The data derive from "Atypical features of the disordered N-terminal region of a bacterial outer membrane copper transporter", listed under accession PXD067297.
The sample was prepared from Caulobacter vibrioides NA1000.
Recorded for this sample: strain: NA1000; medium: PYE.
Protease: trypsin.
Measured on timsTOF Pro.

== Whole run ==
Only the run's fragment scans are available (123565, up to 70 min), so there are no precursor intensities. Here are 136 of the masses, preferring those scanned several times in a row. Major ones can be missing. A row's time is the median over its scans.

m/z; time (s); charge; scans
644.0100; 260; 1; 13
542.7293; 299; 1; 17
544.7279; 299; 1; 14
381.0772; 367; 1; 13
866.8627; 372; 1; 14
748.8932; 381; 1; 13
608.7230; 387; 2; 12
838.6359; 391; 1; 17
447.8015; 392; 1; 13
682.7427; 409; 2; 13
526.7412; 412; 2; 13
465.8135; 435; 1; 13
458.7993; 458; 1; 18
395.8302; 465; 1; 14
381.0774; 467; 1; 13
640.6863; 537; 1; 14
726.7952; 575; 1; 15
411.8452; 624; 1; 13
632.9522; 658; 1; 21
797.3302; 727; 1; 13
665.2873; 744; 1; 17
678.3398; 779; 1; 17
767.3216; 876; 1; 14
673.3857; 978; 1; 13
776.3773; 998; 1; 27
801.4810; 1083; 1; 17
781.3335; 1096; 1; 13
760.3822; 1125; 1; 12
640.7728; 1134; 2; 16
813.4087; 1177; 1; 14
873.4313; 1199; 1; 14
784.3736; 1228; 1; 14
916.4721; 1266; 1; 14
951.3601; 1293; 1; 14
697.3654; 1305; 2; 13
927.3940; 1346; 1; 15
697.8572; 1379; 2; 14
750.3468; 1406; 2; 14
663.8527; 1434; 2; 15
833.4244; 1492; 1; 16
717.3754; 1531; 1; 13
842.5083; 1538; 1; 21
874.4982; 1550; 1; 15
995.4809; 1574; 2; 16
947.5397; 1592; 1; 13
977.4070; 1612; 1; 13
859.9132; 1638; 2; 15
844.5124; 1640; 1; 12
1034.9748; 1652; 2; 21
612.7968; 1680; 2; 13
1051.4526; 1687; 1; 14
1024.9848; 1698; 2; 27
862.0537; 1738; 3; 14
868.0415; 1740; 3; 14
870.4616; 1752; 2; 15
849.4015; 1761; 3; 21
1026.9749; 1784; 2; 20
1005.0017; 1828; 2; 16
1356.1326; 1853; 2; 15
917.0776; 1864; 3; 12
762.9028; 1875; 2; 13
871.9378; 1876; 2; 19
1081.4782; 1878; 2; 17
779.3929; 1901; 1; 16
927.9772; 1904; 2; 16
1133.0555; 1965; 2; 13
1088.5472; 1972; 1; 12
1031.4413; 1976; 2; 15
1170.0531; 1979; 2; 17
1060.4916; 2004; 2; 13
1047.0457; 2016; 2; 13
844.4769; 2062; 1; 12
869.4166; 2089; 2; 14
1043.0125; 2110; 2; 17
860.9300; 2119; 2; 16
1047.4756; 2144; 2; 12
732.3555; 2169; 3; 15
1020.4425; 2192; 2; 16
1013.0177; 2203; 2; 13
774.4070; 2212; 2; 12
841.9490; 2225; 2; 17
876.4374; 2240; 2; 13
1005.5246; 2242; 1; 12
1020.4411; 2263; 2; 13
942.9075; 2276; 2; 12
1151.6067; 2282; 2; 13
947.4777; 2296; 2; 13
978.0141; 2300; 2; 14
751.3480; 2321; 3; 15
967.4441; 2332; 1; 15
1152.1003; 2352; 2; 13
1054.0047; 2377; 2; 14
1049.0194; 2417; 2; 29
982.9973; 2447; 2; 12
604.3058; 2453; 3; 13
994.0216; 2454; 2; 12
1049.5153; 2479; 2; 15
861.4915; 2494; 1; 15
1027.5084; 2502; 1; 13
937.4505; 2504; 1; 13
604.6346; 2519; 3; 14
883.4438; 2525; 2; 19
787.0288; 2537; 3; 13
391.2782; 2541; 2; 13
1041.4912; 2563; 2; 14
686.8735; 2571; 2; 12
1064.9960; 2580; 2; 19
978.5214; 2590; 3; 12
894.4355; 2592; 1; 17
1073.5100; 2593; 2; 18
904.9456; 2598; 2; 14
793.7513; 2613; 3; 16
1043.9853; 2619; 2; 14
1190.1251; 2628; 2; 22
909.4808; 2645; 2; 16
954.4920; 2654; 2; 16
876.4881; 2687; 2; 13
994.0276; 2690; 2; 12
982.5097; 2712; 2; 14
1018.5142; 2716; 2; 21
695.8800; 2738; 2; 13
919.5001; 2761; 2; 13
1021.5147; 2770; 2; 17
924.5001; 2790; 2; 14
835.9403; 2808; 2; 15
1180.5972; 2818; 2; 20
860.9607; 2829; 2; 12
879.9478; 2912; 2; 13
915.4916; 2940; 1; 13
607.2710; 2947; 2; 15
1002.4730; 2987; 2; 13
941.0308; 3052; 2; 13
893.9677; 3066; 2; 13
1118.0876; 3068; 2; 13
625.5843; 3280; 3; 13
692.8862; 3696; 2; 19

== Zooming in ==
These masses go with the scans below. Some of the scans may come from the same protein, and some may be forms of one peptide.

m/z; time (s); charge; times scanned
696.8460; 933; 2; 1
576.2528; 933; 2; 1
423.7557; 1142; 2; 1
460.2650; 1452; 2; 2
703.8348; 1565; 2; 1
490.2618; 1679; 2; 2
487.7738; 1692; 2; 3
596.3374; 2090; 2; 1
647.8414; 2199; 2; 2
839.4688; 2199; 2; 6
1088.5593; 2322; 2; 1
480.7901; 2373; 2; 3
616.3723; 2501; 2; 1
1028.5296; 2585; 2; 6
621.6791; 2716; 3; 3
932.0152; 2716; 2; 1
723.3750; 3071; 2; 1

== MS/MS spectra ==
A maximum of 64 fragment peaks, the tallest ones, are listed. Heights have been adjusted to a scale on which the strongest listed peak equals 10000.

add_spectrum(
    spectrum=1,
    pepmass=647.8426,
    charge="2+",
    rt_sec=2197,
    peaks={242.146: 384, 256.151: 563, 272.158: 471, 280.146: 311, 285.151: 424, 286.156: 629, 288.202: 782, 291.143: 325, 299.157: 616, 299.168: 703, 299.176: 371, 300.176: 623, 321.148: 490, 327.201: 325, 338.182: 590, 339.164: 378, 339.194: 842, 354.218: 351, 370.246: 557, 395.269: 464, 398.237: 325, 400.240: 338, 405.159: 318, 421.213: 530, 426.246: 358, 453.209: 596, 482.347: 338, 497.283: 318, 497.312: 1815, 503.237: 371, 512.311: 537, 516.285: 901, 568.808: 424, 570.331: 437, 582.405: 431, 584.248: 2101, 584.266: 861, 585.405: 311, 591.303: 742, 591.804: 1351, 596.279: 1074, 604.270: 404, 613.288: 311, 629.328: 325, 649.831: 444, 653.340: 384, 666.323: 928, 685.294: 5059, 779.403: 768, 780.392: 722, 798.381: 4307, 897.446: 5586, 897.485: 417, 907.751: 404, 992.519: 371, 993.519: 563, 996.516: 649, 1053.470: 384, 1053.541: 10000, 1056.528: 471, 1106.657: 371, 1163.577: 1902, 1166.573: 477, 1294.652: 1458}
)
Putative peptide: IQGVVLTMYDR, probability 0.98
Protein: Chromosome partitioning protein ParA (parA, B8GW31)
Fragment ions: 453.209 [y3 +YDR]; 584.248 [y4 +M]; 685.294 [y5 +T]; 798.381 [y6 +L]; 897.446 [y7 +V]; 996.516 [y8 +V]; 1053.541 [y9 +G]; 591.303 [y10²⁺ +Q]; 242.146 [b2 +IQ]; 299.168 [b3 +G]; 398.237 [b4 +V]; 497.312 [b5 +V]; 1163.577 [y10-H2O]; 370.246 [a4]

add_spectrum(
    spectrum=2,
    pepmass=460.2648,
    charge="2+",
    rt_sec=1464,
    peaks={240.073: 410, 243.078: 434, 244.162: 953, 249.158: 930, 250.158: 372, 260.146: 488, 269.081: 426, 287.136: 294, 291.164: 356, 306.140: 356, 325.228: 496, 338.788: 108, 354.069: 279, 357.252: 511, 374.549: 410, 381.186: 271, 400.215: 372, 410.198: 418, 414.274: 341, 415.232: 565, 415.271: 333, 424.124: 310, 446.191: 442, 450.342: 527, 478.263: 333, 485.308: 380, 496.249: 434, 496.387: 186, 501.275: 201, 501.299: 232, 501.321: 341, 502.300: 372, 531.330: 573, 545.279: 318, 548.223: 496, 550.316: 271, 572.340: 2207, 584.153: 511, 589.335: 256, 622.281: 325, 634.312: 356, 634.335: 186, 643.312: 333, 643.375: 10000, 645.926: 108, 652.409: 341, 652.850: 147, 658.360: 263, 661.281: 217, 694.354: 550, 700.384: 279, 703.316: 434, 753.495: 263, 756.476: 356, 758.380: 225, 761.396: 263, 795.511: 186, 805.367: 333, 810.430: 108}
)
Putative peptide: YIAASGLPK, probability 0.99
Protein: Zinc metalloprotease (CCNA_03619, A0A0H3CCN8)
Fragment ions: 244.162 [y2 +PK]; 357.252 [y3 +L]; 414.274 [y4 +G]; 501.299 [y5 +S]; 572.340 [y6 +A]; 643.375 [y7 +A]; 756.476 [y8 +I]; 545.279 [b6-H2O]; 658.360 [b7-H2O]; 249.158 [a2]; 287.136 [internal-AASG]

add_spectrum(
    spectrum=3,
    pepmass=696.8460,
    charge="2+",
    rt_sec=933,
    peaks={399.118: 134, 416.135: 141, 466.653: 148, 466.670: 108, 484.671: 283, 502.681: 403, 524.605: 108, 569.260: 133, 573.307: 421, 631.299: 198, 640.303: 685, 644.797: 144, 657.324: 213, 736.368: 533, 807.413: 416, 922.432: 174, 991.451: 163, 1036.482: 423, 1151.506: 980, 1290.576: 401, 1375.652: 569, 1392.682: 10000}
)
Putative peptide: IKDNDAYGNVQR, probability 0.99
Protein: Zinc metalloprotease (CCNA_03619, A0A0H3CCN8)
Fragment ions: 573.307 [y5]; 736.368 [y6 +Y]; 807.413 [y7 +A]; 922.432 [y8 +D]; 1036.482 [y9 +N]; 1151.506 [y10 +D]; 640.303 [y11²⁺ +K]; 657.324 [b6]; 991.451 [b9 +YGN]; 631.299 [y11-H2O²⁺]; 569.260 [b5-NH3]; 1392.682 [precursor]

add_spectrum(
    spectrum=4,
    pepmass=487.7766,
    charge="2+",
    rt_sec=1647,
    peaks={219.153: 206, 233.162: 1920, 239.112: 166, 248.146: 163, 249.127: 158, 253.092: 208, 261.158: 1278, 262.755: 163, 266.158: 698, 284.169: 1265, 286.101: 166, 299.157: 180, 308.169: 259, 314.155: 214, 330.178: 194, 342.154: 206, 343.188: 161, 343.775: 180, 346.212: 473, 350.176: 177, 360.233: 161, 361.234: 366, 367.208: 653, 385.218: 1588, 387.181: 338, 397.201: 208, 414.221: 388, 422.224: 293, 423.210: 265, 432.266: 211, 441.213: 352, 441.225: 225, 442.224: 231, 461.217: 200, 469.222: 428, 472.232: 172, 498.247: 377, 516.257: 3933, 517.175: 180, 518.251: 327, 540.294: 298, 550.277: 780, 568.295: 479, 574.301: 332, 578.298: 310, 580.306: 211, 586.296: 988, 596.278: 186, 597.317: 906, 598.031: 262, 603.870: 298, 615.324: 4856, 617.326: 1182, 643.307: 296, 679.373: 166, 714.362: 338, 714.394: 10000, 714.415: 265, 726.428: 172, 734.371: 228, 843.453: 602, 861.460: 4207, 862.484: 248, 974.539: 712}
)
Putative peptide: LFVVMTHK, probability 0.99
Protein: Chemoreceptor McpA (mcpA, Q00986)
Fragment ions: 284.169 [y2 +HK]; 385.218 [y3 +T]; 516.257 [y4 +M]; 615.324 [y5 +V]; 308.169 [y5²⁺]; 714.394 [y6 +V]; 861.460 [y7 +F]; 261.158 [b2 +LF]; 266.158 [y2-H2O]; 367.208 [y3-H2O]; 498.247 [y4-H2O]; 597.317 [y5-H2O]; 843.453 [y7-H2O]; 233.162 [a2]; 974.539 [precursor]; 239.112 [internal-TH]; 346.212 [internal-FVV]; 469.222 [internal-VMTH]

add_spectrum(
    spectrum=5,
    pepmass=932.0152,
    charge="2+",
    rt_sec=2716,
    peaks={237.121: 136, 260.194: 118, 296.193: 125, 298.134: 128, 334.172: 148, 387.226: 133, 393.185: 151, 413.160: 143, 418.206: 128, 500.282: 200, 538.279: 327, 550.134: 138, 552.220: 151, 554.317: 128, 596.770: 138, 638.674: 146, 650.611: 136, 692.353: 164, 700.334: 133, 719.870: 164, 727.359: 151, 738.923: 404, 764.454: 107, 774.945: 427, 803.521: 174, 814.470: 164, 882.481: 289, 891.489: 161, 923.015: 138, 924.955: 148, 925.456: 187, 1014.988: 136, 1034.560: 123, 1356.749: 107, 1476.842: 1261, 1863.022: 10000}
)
Putative peptide: VSEAPSFGKPVLLYDLK, probability 0.90
Protein: Chromosome partitioning protein ParA (parA, B8GW31)
Fragment ions: 260.194 [y2 +LK]; 538.279 [y4 +YD]; 764.454 [y6 +LL]; 1476.842 [y13]; 738.923 [y13²⁺]; 882.481 [y16²⁺ +SEA]; 700.334 [b7-H2O]; 923.015 [precursor-H2O²⁺]; 1863.022 [precursor]

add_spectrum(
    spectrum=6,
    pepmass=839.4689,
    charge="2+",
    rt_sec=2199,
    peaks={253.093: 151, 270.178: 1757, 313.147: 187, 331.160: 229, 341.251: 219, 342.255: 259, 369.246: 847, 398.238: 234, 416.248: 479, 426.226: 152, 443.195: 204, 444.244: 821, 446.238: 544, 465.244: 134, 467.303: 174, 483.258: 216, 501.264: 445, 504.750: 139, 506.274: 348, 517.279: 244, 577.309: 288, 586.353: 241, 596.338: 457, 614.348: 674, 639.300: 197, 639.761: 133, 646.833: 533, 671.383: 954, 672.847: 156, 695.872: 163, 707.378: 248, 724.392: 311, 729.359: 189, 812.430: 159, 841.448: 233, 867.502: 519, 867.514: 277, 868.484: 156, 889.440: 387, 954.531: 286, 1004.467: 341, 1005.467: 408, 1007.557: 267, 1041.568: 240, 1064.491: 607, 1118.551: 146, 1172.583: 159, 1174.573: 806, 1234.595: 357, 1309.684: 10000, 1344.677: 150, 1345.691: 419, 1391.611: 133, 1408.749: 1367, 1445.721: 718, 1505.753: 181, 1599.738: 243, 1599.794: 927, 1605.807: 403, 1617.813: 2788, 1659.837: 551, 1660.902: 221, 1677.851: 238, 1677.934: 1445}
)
Putative peptide: GVIVPGNSSPVPALSAGR, probability 0.90
Protein: NADH-quinone oxidoreductase subunit B (nuoB, B8GWV5)
Fragment ions: 671.383 [y7]; 867.502 [y9 +PV]; 954.531 [y10 +S]; 1041.568 [y11 +S]; 1309.684 [y14 +PGN]; 1408.749 [y15 +V]; 270.178 [b3 +GVI]; 369.246 [b4 +V]; 724.392 [b8]; 1007.557 [b11 +SPV]; 646.833 [y14-NH3²⁺]; 695.872 [y15-H2O²⁺]; 707.378 [b8-NH3]; 341.251 [a4]

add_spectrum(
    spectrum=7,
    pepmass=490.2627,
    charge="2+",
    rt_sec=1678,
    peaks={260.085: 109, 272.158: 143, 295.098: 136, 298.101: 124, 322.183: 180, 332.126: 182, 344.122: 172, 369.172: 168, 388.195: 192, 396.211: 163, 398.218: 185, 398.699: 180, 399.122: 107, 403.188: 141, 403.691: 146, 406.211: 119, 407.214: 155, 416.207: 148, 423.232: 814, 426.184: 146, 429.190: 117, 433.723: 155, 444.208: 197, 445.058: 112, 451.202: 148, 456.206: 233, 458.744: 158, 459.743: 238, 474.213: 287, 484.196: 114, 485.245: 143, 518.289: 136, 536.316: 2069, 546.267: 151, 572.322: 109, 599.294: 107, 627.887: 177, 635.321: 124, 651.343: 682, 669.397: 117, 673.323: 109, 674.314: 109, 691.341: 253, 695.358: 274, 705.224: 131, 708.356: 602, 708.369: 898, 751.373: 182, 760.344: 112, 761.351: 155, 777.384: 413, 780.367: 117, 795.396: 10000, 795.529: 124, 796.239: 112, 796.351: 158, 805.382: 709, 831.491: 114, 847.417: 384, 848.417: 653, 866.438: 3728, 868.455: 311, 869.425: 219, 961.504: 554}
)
Putative peptide: LASGDLTFR, probability 0.99
Protein: Chemoreceptor McpA (mcpA, Q00986)
Fragment ions: 322.183 [y2 +FR]; 423.232 [y3 +T]; 536.316 [y4 +L]; 651.343 [y5 +D]; 708.369 [y6 +G]; 795.396 [y7 +S]; 866.438 [y8 +A]; 433.723 [y8²⁺]; 272.158 [b3 +LAS]; 444.208 [b5 +GD]; 406.211 [y3-NH3]; 691.341 [y6-NH3]; 777.384 [y7-H2O]; 848.417 [y8-H2O]; 260.085 [internal-SGD]

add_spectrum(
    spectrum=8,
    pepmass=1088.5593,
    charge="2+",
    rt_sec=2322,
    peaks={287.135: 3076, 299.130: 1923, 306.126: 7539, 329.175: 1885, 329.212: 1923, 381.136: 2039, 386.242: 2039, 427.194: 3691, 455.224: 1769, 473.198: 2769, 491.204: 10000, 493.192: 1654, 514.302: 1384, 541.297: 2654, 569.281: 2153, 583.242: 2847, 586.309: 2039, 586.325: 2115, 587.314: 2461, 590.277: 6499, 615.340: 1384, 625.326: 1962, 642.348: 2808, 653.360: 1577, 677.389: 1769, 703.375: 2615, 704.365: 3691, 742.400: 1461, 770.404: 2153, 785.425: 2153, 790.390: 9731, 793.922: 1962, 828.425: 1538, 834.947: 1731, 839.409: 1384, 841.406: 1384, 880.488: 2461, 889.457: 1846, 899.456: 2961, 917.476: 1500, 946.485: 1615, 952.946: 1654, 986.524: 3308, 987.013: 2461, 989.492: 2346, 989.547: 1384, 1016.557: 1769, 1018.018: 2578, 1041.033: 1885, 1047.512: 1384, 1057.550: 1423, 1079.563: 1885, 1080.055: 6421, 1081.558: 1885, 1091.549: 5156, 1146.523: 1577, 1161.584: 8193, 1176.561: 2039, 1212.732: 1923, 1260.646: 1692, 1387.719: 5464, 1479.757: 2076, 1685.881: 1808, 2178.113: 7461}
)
Putative peptide: ALISSSTQQVSQGVSLVGQTGE, probability 0.90
Protein: Chemoreceptor McpA (mcpA, Q00986)
Fragment ions: 306.126 [y3 +TGE]; 491.204 [y5 +GQ]; 590.277 [y6 +V]; 703.375 [y7 +L]; 790.390 [y8 +S]; 889.457 [y9 +V]; 946.485 [y10 +G]; 1161.584 [y12 +SQ]; 1260.646 [y13 +V]; 1685.881 [b17]; 473.198 [y5-H2O]; 541.297 [b6-H2O]; 642.348 [b7-H2O]; 770.404 [b8-H2O]; 899.456 [b9-NH3]; 1079.563 [precursor-H2O²⁺]; 1080.055 [precursor-NH3²⁺]; 287.135 [internal-GQT]

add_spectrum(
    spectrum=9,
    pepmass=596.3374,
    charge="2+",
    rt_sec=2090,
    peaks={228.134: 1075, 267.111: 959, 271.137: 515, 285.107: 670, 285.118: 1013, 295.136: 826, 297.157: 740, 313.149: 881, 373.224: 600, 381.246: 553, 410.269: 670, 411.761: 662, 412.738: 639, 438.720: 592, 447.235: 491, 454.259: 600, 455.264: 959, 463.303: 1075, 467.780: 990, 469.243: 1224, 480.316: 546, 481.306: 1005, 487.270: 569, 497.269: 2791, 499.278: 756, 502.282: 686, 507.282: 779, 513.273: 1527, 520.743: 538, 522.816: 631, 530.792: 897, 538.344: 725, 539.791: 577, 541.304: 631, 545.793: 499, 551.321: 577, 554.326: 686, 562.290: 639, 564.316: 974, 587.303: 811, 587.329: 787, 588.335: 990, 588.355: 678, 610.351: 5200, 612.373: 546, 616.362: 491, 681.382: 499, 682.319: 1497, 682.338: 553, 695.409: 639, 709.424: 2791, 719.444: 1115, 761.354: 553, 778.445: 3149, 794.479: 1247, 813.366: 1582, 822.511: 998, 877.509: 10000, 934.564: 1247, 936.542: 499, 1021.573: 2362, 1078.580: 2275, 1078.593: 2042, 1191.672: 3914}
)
Putative peptide: IGSGPAVIVIHE, probability 0.99
Protein: Esterase lipase family protein (CCNA_00037, A0A0H3C2K6)
Fragment ions: 285.118 [y2 +HE]; 497.269 [y4 +VI]; 610.351 [y5 +I]; 709.424 [y6 +V]; 877.509 [y8 +PA]; 467.780 [y9²⁺ +G]; 1021.573 [y10 +S]; 1078.593 [y11 +G]; 539.791 [y11²⁺]; 695.409 [b8]; 794.479 [b9 +V]; 522.816 [b11²⁺ +IH]; 267.111 [y2-H2O]; 502.282 [y10-H2O²⁺]; 530.792 [y11-H2O²⁺]; 297.157 [b4-H2O]; 564.316 [b7-H2O]; 587.329 [precursor-H2O²⁺]; 1191.672 [precursor]; 313.149 [internal-SGPA]; 463.303 [internal-IVIH]; 480.316 [internal-PAVIV]

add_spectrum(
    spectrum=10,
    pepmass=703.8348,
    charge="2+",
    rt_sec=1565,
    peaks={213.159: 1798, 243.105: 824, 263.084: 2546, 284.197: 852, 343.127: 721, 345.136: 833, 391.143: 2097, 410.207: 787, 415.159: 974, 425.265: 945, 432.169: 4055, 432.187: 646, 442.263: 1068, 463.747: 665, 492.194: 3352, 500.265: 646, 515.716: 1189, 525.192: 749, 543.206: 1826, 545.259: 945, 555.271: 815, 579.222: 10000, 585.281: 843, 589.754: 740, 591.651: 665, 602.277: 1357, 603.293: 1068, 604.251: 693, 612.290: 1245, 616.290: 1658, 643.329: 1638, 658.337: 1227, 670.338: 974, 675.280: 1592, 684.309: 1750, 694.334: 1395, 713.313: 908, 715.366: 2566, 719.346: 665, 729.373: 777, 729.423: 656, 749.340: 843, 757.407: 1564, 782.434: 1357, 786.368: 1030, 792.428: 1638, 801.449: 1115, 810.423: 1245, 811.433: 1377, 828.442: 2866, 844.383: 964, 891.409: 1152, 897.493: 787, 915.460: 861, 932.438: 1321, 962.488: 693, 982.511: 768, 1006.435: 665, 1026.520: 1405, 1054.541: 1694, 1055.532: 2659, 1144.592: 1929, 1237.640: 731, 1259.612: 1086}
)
Putative peptide: VIAASTDGLSTGADE, probability 0.99
Protein: Chemoreceptor McpA (mcpA, Q00986)
Fragment ions: 263.084 [y2 +DE]; 391.143 [y4 +GA]; 492.194 [y5 +T]; 579.222 [y6 +S]; 749.340 [y8 +GL]; 213.159 [b2 +VI]; 284.197 [b3 +A]; 442.263 [b5 +AS]; 658.337 [b7 +TD]; 715.366 [b8 +G]; 828.442 [b9 +L]; 915.460 [b10 +S]; 1144.592 [b13 +TGA]; 1259.612 [b14 +D]; 810.423 [b9-H2O]; 1055.532 [b12-H2O]

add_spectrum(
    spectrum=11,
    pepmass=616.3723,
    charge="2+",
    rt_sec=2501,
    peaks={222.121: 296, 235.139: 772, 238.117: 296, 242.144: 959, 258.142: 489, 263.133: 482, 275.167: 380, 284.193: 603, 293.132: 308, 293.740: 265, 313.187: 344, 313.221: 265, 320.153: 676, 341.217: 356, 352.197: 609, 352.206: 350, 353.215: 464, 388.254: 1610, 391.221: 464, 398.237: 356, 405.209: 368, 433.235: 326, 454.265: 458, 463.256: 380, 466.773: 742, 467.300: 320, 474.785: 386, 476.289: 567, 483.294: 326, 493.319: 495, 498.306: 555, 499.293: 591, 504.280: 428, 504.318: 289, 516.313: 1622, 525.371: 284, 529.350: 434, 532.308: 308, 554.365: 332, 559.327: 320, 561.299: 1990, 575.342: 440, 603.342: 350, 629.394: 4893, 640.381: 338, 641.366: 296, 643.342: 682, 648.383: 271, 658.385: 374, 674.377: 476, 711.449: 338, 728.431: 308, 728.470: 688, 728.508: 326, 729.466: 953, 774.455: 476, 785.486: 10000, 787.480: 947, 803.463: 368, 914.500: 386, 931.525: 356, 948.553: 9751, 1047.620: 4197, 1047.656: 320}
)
Putative peptide: ALVYGVLQLQK, probability 0.99
Protein: NADH-quinone oxidoreductase subunit B (nuoB, B8GWV5)
Fragment ions: 275.167 [y2 +QK]; 388.254 [y3 +L]; 516.313 [y4 +Q]; 629.394 [y5 +L]; 728.470 [y6 +V]; 785.486 [y7 +G]; 948.553 [y8 +Y]; 474.785 [y8²⁺]; 1047.620 [y9 +V]; 284.193 [b3 +ALV]; 504.280 [b5 +YG]; 603.342 [b6 +V]; 258.142 [y2-NH3]; 499.293 [y4-NH3]; 711.449 [y6-NH3]; 931.525 [y8-NH3]; 476.289 [a5]; 341.217 [internal-VLQ]; 398.237 [internal-GVLQ]; 483.294 [internal-LQLQ]

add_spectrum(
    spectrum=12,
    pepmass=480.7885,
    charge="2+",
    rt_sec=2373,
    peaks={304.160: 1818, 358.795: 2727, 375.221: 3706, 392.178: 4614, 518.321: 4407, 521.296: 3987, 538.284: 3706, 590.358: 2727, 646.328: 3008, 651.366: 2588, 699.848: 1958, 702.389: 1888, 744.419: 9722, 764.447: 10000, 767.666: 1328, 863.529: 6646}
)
Putative peptide: PVLLYDLK, probability 0.99
Protein: Chromosome partitioning protein ParA (parA, B8GW31)
Fragment ions: 375.221 [y3 +DLK]; 538.284 [y4 +Y]; 651.366 [y5 +L]; 764.447 [y6 +L]; 392.178 [internal-LYD]

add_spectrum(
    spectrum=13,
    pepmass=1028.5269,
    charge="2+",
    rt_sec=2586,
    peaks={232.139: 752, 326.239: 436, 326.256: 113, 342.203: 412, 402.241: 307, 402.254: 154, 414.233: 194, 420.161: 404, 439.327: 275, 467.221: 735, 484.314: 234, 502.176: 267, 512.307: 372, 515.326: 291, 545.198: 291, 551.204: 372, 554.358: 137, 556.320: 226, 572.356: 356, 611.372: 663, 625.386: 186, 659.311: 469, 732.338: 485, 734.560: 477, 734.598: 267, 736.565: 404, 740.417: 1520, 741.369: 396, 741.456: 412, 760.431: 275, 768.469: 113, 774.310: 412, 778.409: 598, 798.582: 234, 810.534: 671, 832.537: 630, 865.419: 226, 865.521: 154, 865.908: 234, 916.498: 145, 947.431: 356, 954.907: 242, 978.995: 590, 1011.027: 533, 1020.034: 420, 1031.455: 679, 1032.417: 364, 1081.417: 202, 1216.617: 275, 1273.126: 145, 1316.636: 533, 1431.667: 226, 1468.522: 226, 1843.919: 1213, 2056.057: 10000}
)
Putative peptide: VLLIDADPQGNC(+57.02)STGLGIGR, probability 0.99
Protein: Chromosome partitioning protein ParA (parA, B8GW31)
Fragment ions: 232.139 [y2 +GR]; 402.241 [y4 +GI]; 515.326 [y5 +L]; 572.356 [y6 +G]; 760.431 [y8 +ST]; 1316.636 [y13]; 1431.667 [y14 +D]; 865.908 [y17²⁺ +IDA]; 1843.919 [y18 +L]; 978.995 [y19²⁺ +L]; 326.239 [b3 +VLL]; 439.327 [b4 +I]; 554.358 [b5 +D]; 625.386 [b6 +A]; 740.417 [b7 +D]; 1020.034 [precursor-NH3²⁺]; 2056.057 [precursor]; 342.203 [internal-LID]

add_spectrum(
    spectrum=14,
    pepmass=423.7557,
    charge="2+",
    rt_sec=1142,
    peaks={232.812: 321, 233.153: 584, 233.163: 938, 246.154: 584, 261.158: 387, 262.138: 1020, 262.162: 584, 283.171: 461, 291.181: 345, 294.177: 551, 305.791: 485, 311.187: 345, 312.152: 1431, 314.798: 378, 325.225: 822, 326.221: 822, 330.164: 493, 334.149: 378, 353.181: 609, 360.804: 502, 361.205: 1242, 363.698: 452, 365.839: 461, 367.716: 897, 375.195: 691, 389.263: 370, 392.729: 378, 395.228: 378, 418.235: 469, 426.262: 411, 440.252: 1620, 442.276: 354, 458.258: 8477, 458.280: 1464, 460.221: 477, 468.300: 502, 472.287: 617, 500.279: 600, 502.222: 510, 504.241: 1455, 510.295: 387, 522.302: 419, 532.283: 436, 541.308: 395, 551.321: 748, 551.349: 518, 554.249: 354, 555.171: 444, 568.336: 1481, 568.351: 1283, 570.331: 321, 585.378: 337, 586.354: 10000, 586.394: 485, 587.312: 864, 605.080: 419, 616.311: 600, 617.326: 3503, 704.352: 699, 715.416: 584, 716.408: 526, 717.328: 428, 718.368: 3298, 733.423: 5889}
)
Putative peptide: LFKPVDK, probability 0.98
Protein: Zinc metalloprotease (CCNA_03619, A0A0H3CCN8)
Fragment ions: 262.138 [y2 +DK]; 361.205 [y3 +V]; 458.258 [y4 +P]; 586.354 [y5 +K]; 733.423 [y6 +F]; 261.158 [b2 +LF]; 585.378 [b5 +KPV]; 440.252 [y4-H2O]; 568.336 [y5-H2O]; 715.416 [y6-H2O]; 468.300 [b4-H2O]; 568.351 [b5-NH3]; 233.163 [a2]; 312.152 [internal-PVD]; 472.287 [internal-FKPV]

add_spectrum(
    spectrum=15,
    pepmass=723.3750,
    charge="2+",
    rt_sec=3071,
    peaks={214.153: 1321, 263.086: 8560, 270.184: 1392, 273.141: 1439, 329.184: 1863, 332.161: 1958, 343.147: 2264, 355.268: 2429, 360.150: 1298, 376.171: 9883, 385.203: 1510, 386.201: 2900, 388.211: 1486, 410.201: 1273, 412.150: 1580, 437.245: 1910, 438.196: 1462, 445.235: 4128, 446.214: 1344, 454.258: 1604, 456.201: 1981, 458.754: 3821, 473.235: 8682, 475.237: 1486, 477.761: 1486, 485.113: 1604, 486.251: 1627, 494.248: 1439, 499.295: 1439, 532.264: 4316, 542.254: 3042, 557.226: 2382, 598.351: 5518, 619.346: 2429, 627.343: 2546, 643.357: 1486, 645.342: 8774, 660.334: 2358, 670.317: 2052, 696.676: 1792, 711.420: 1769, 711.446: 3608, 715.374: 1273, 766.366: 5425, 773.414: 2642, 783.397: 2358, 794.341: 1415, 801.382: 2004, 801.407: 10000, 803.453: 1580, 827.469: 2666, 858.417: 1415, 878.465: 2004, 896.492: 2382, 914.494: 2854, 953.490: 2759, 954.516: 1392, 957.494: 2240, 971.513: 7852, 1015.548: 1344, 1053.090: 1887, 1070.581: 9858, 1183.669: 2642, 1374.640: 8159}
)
Putative peptide: SSGQISQIIGVIDE, probability 0.99
Protein: Chemoreceptor McpA (mcpA, Q00986)
Fragment ions: 263.086 [y2 +DE]; 376.171 [y3 +I]; 475.237 [y4 +V]; 532.264 [y5 +G]; 645.342 [y6 +I]; 360.150 [b4]; 473.235 [b5 +I]; 801.407 [b8 +SQI]; 914.494 [b9 +I]; 971.513 [b10 +G]; 1070.581 [b11 +V]; 1183.669 [b12 +I]; 627.343 [y6-H2O]; 456.201 [b5-NH3]; 542.254 [b6-H2O]; 670.317 [b7-H2O]; 783.397 [b8-H2O]; 896.492 [b9-H2O]; 953.490 [b10-H2O]; 773.414 [a8]; 329.184 [internal-QIS]; 386.201 [internal-SGQI]

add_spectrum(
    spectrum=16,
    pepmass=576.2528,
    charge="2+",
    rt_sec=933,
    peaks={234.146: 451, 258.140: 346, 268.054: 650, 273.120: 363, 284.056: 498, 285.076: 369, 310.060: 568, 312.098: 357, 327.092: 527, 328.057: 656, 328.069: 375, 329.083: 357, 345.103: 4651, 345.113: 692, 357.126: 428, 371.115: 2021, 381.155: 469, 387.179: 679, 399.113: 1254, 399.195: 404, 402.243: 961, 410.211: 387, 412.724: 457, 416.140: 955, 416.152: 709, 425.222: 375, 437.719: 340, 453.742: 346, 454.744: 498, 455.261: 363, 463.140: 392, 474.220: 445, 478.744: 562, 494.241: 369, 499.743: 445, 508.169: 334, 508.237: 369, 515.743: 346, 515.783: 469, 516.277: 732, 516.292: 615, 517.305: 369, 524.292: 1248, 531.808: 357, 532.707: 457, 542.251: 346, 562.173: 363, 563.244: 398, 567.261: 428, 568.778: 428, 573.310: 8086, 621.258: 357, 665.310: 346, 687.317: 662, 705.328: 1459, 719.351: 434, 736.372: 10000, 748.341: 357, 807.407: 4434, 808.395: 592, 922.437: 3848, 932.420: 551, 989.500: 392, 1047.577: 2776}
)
Against scan 3, the neutral mass is about 241.19 Da lighter. Recurring here: scan 3's y5, y6, y7 and y8. Shifted by that mass: scan 3's b6 to 416.140 (b4 here).
Putative peptide: DNDAYGNVQR, probability 0.99
Protein: Zinc metalloprotease (CCNA_03619, A0A0H3CCN8)
Fragment ions: 402.243 [y3 +VQR]; 516.292 [y4 +N]; 573.310 [y5 +G]; 736.372 [y6 +Y]; 807.407 [y7 +A]; 922.437 [y8 +D]; 345.103 [b3 +DND]; 416.140 [b4 +A]; 719.351 [y6-NH3]; 327.092 [b3-H2O]; 399.113 [b4-NH3]; 562.173 [b5-NH3]; 399.195 [internal-GNVQ]

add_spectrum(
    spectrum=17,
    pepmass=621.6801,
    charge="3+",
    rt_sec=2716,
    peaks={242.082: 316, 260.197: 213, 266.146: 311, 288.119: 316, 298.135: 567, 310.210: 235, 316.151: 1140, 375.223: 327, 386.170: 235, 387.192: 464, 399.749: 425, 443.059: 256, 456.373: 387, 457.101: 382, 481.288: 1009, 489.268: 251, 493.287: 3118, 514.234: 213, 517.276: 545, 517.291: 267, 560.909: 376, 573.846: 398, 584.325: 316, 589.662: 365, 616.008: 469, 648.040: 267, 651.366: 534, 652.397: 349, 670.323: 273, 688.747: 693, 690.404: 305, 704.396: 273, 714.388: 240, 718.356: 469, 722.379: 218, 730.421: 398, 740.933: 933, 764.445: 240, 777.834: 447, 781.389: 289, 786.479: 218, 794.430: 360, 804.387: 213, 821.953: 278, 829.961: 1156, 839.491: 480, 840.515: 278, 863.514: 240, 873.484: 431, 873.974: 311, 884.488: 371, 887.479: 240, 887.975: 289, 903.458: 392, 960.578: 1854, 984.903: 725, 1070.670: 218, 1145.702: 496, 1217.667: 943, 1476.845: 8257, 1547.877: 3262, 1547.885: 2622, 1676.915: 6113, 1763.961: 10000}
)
Same neutral mass as scan 5, at another charge and at about the same time. The peaks in common include scan 5's y2, y6 and y13.
Putative peptide: VSEAPSFGKPVLLYDLK, probability 0.99
Protein: Chromosome partitioning protein ParA (parA, B8GW31)
Fragment ions: 260.197 [y2 +LK]; 375.223 [y3 +D]; 651.366 [y5 +LY]; 764.445 [y6 +L]; 863.514 [y7 +V]; 960.578 [y8 +P]; 1145.702 [y10 +GK]; 690.404 [y12²⁺ +SF]; 1476.845 [y13 +P]; 1547.885 [y14 +A]; 1676.915 [y15 +E]; 1763.961 [y16 +S]; 316.151 [b3 +VSE]; 387.192 [b4 +A]; 903.458 [b9]; 1070.670 [y9-H2O]; 730.421 [y13-NH3²⁺]; 829.961 [y15-H2O²⁺]; 873.484 [y16-H2O²⁺]; 873.974 [y16-NH3²⁺]; 298.135 [b3-H2O]; 616.008 [precursor-NH3³⁺]; 288.119 [internal-SEA]; 310.210 [internal-PVL]; 517.276 [internal-PSFGK]

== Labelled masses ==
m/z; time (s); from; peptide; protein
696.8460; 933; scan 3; IKDNDAYGNVQR; Zinc metalloprotease (A0A0H3CCN8)
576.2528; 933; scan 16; DNDAYGNVQR; Zinc metalloprotease (A0A0H3CCN8)
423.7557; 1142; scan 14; LFKPVDK; Zinc metalloprotease (A0A0H3CCN8)
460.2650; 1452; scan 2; YIAASGLPK; Zinc metalloprotease (A0A0H3CCN8)
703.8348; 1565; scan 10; VIAASTDGLSTGADE; mcpA
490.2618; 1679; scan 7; LASGDLTFR; mcpA
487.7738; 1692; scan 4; LFVVMTHK; mcpA
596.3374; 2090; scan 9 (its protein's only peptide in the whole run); IGSGPAVIVIHE; Esterase lipase family protein (A0A0H3C2K6) (rests on one peptide)
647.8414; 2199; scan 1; IQGVVLTMYDR; parA
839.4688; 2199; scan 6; GVIVPGNSSPVPALSAGR; nuoB
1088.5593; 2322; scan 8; ALISSSTQQVSQGVSLVGQTGE; mcpA
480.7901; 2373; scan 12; PVLLYDLK; parA
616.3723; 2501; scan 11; ALVYGVLQLQK; nuoB
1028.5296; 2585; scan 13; VLLIDADPQGNC(+57.02)STGLGIGR; parA
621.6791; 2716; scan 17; VSEAPSFGKPVLLYDLK; parA
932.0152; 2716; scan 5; VSEAPSFGKPVLLYDLK; parA
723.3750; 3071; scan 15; SSGQISQIIGVIDE; mcpA

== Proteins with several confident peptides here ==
- Scans 1, 5, 12, 13 and 17: 4 peptides of Chromosome partitioning protein ParA (parA, B8GW31). These scans cover residues 38-57, 184-194 and 225-241 of its 267 residues.
- Scans 2, 3, 14 and 16: 4 peptides of Zinc metalloprotease (CCNA_03619, A0A0H3CCN8). These scans cover residues 298-306, 461-472 and 485-491 of its 706 residues.
- Scans 4, 7, 8, 10 and 15: 5 peptides of Chemoreceptor McpA (mcpA, Q00986). These scans cover residues 72-79, 313-321, 350-364, 438-451 and 500-521 of its 657 residues.
- Scans 6 and 11: 2 peptides of NADH-quinone oxidoreductase subunit B (nuoB, B8GWV5). These scans cover residues 9-26 and 180-190 of its 200 residues.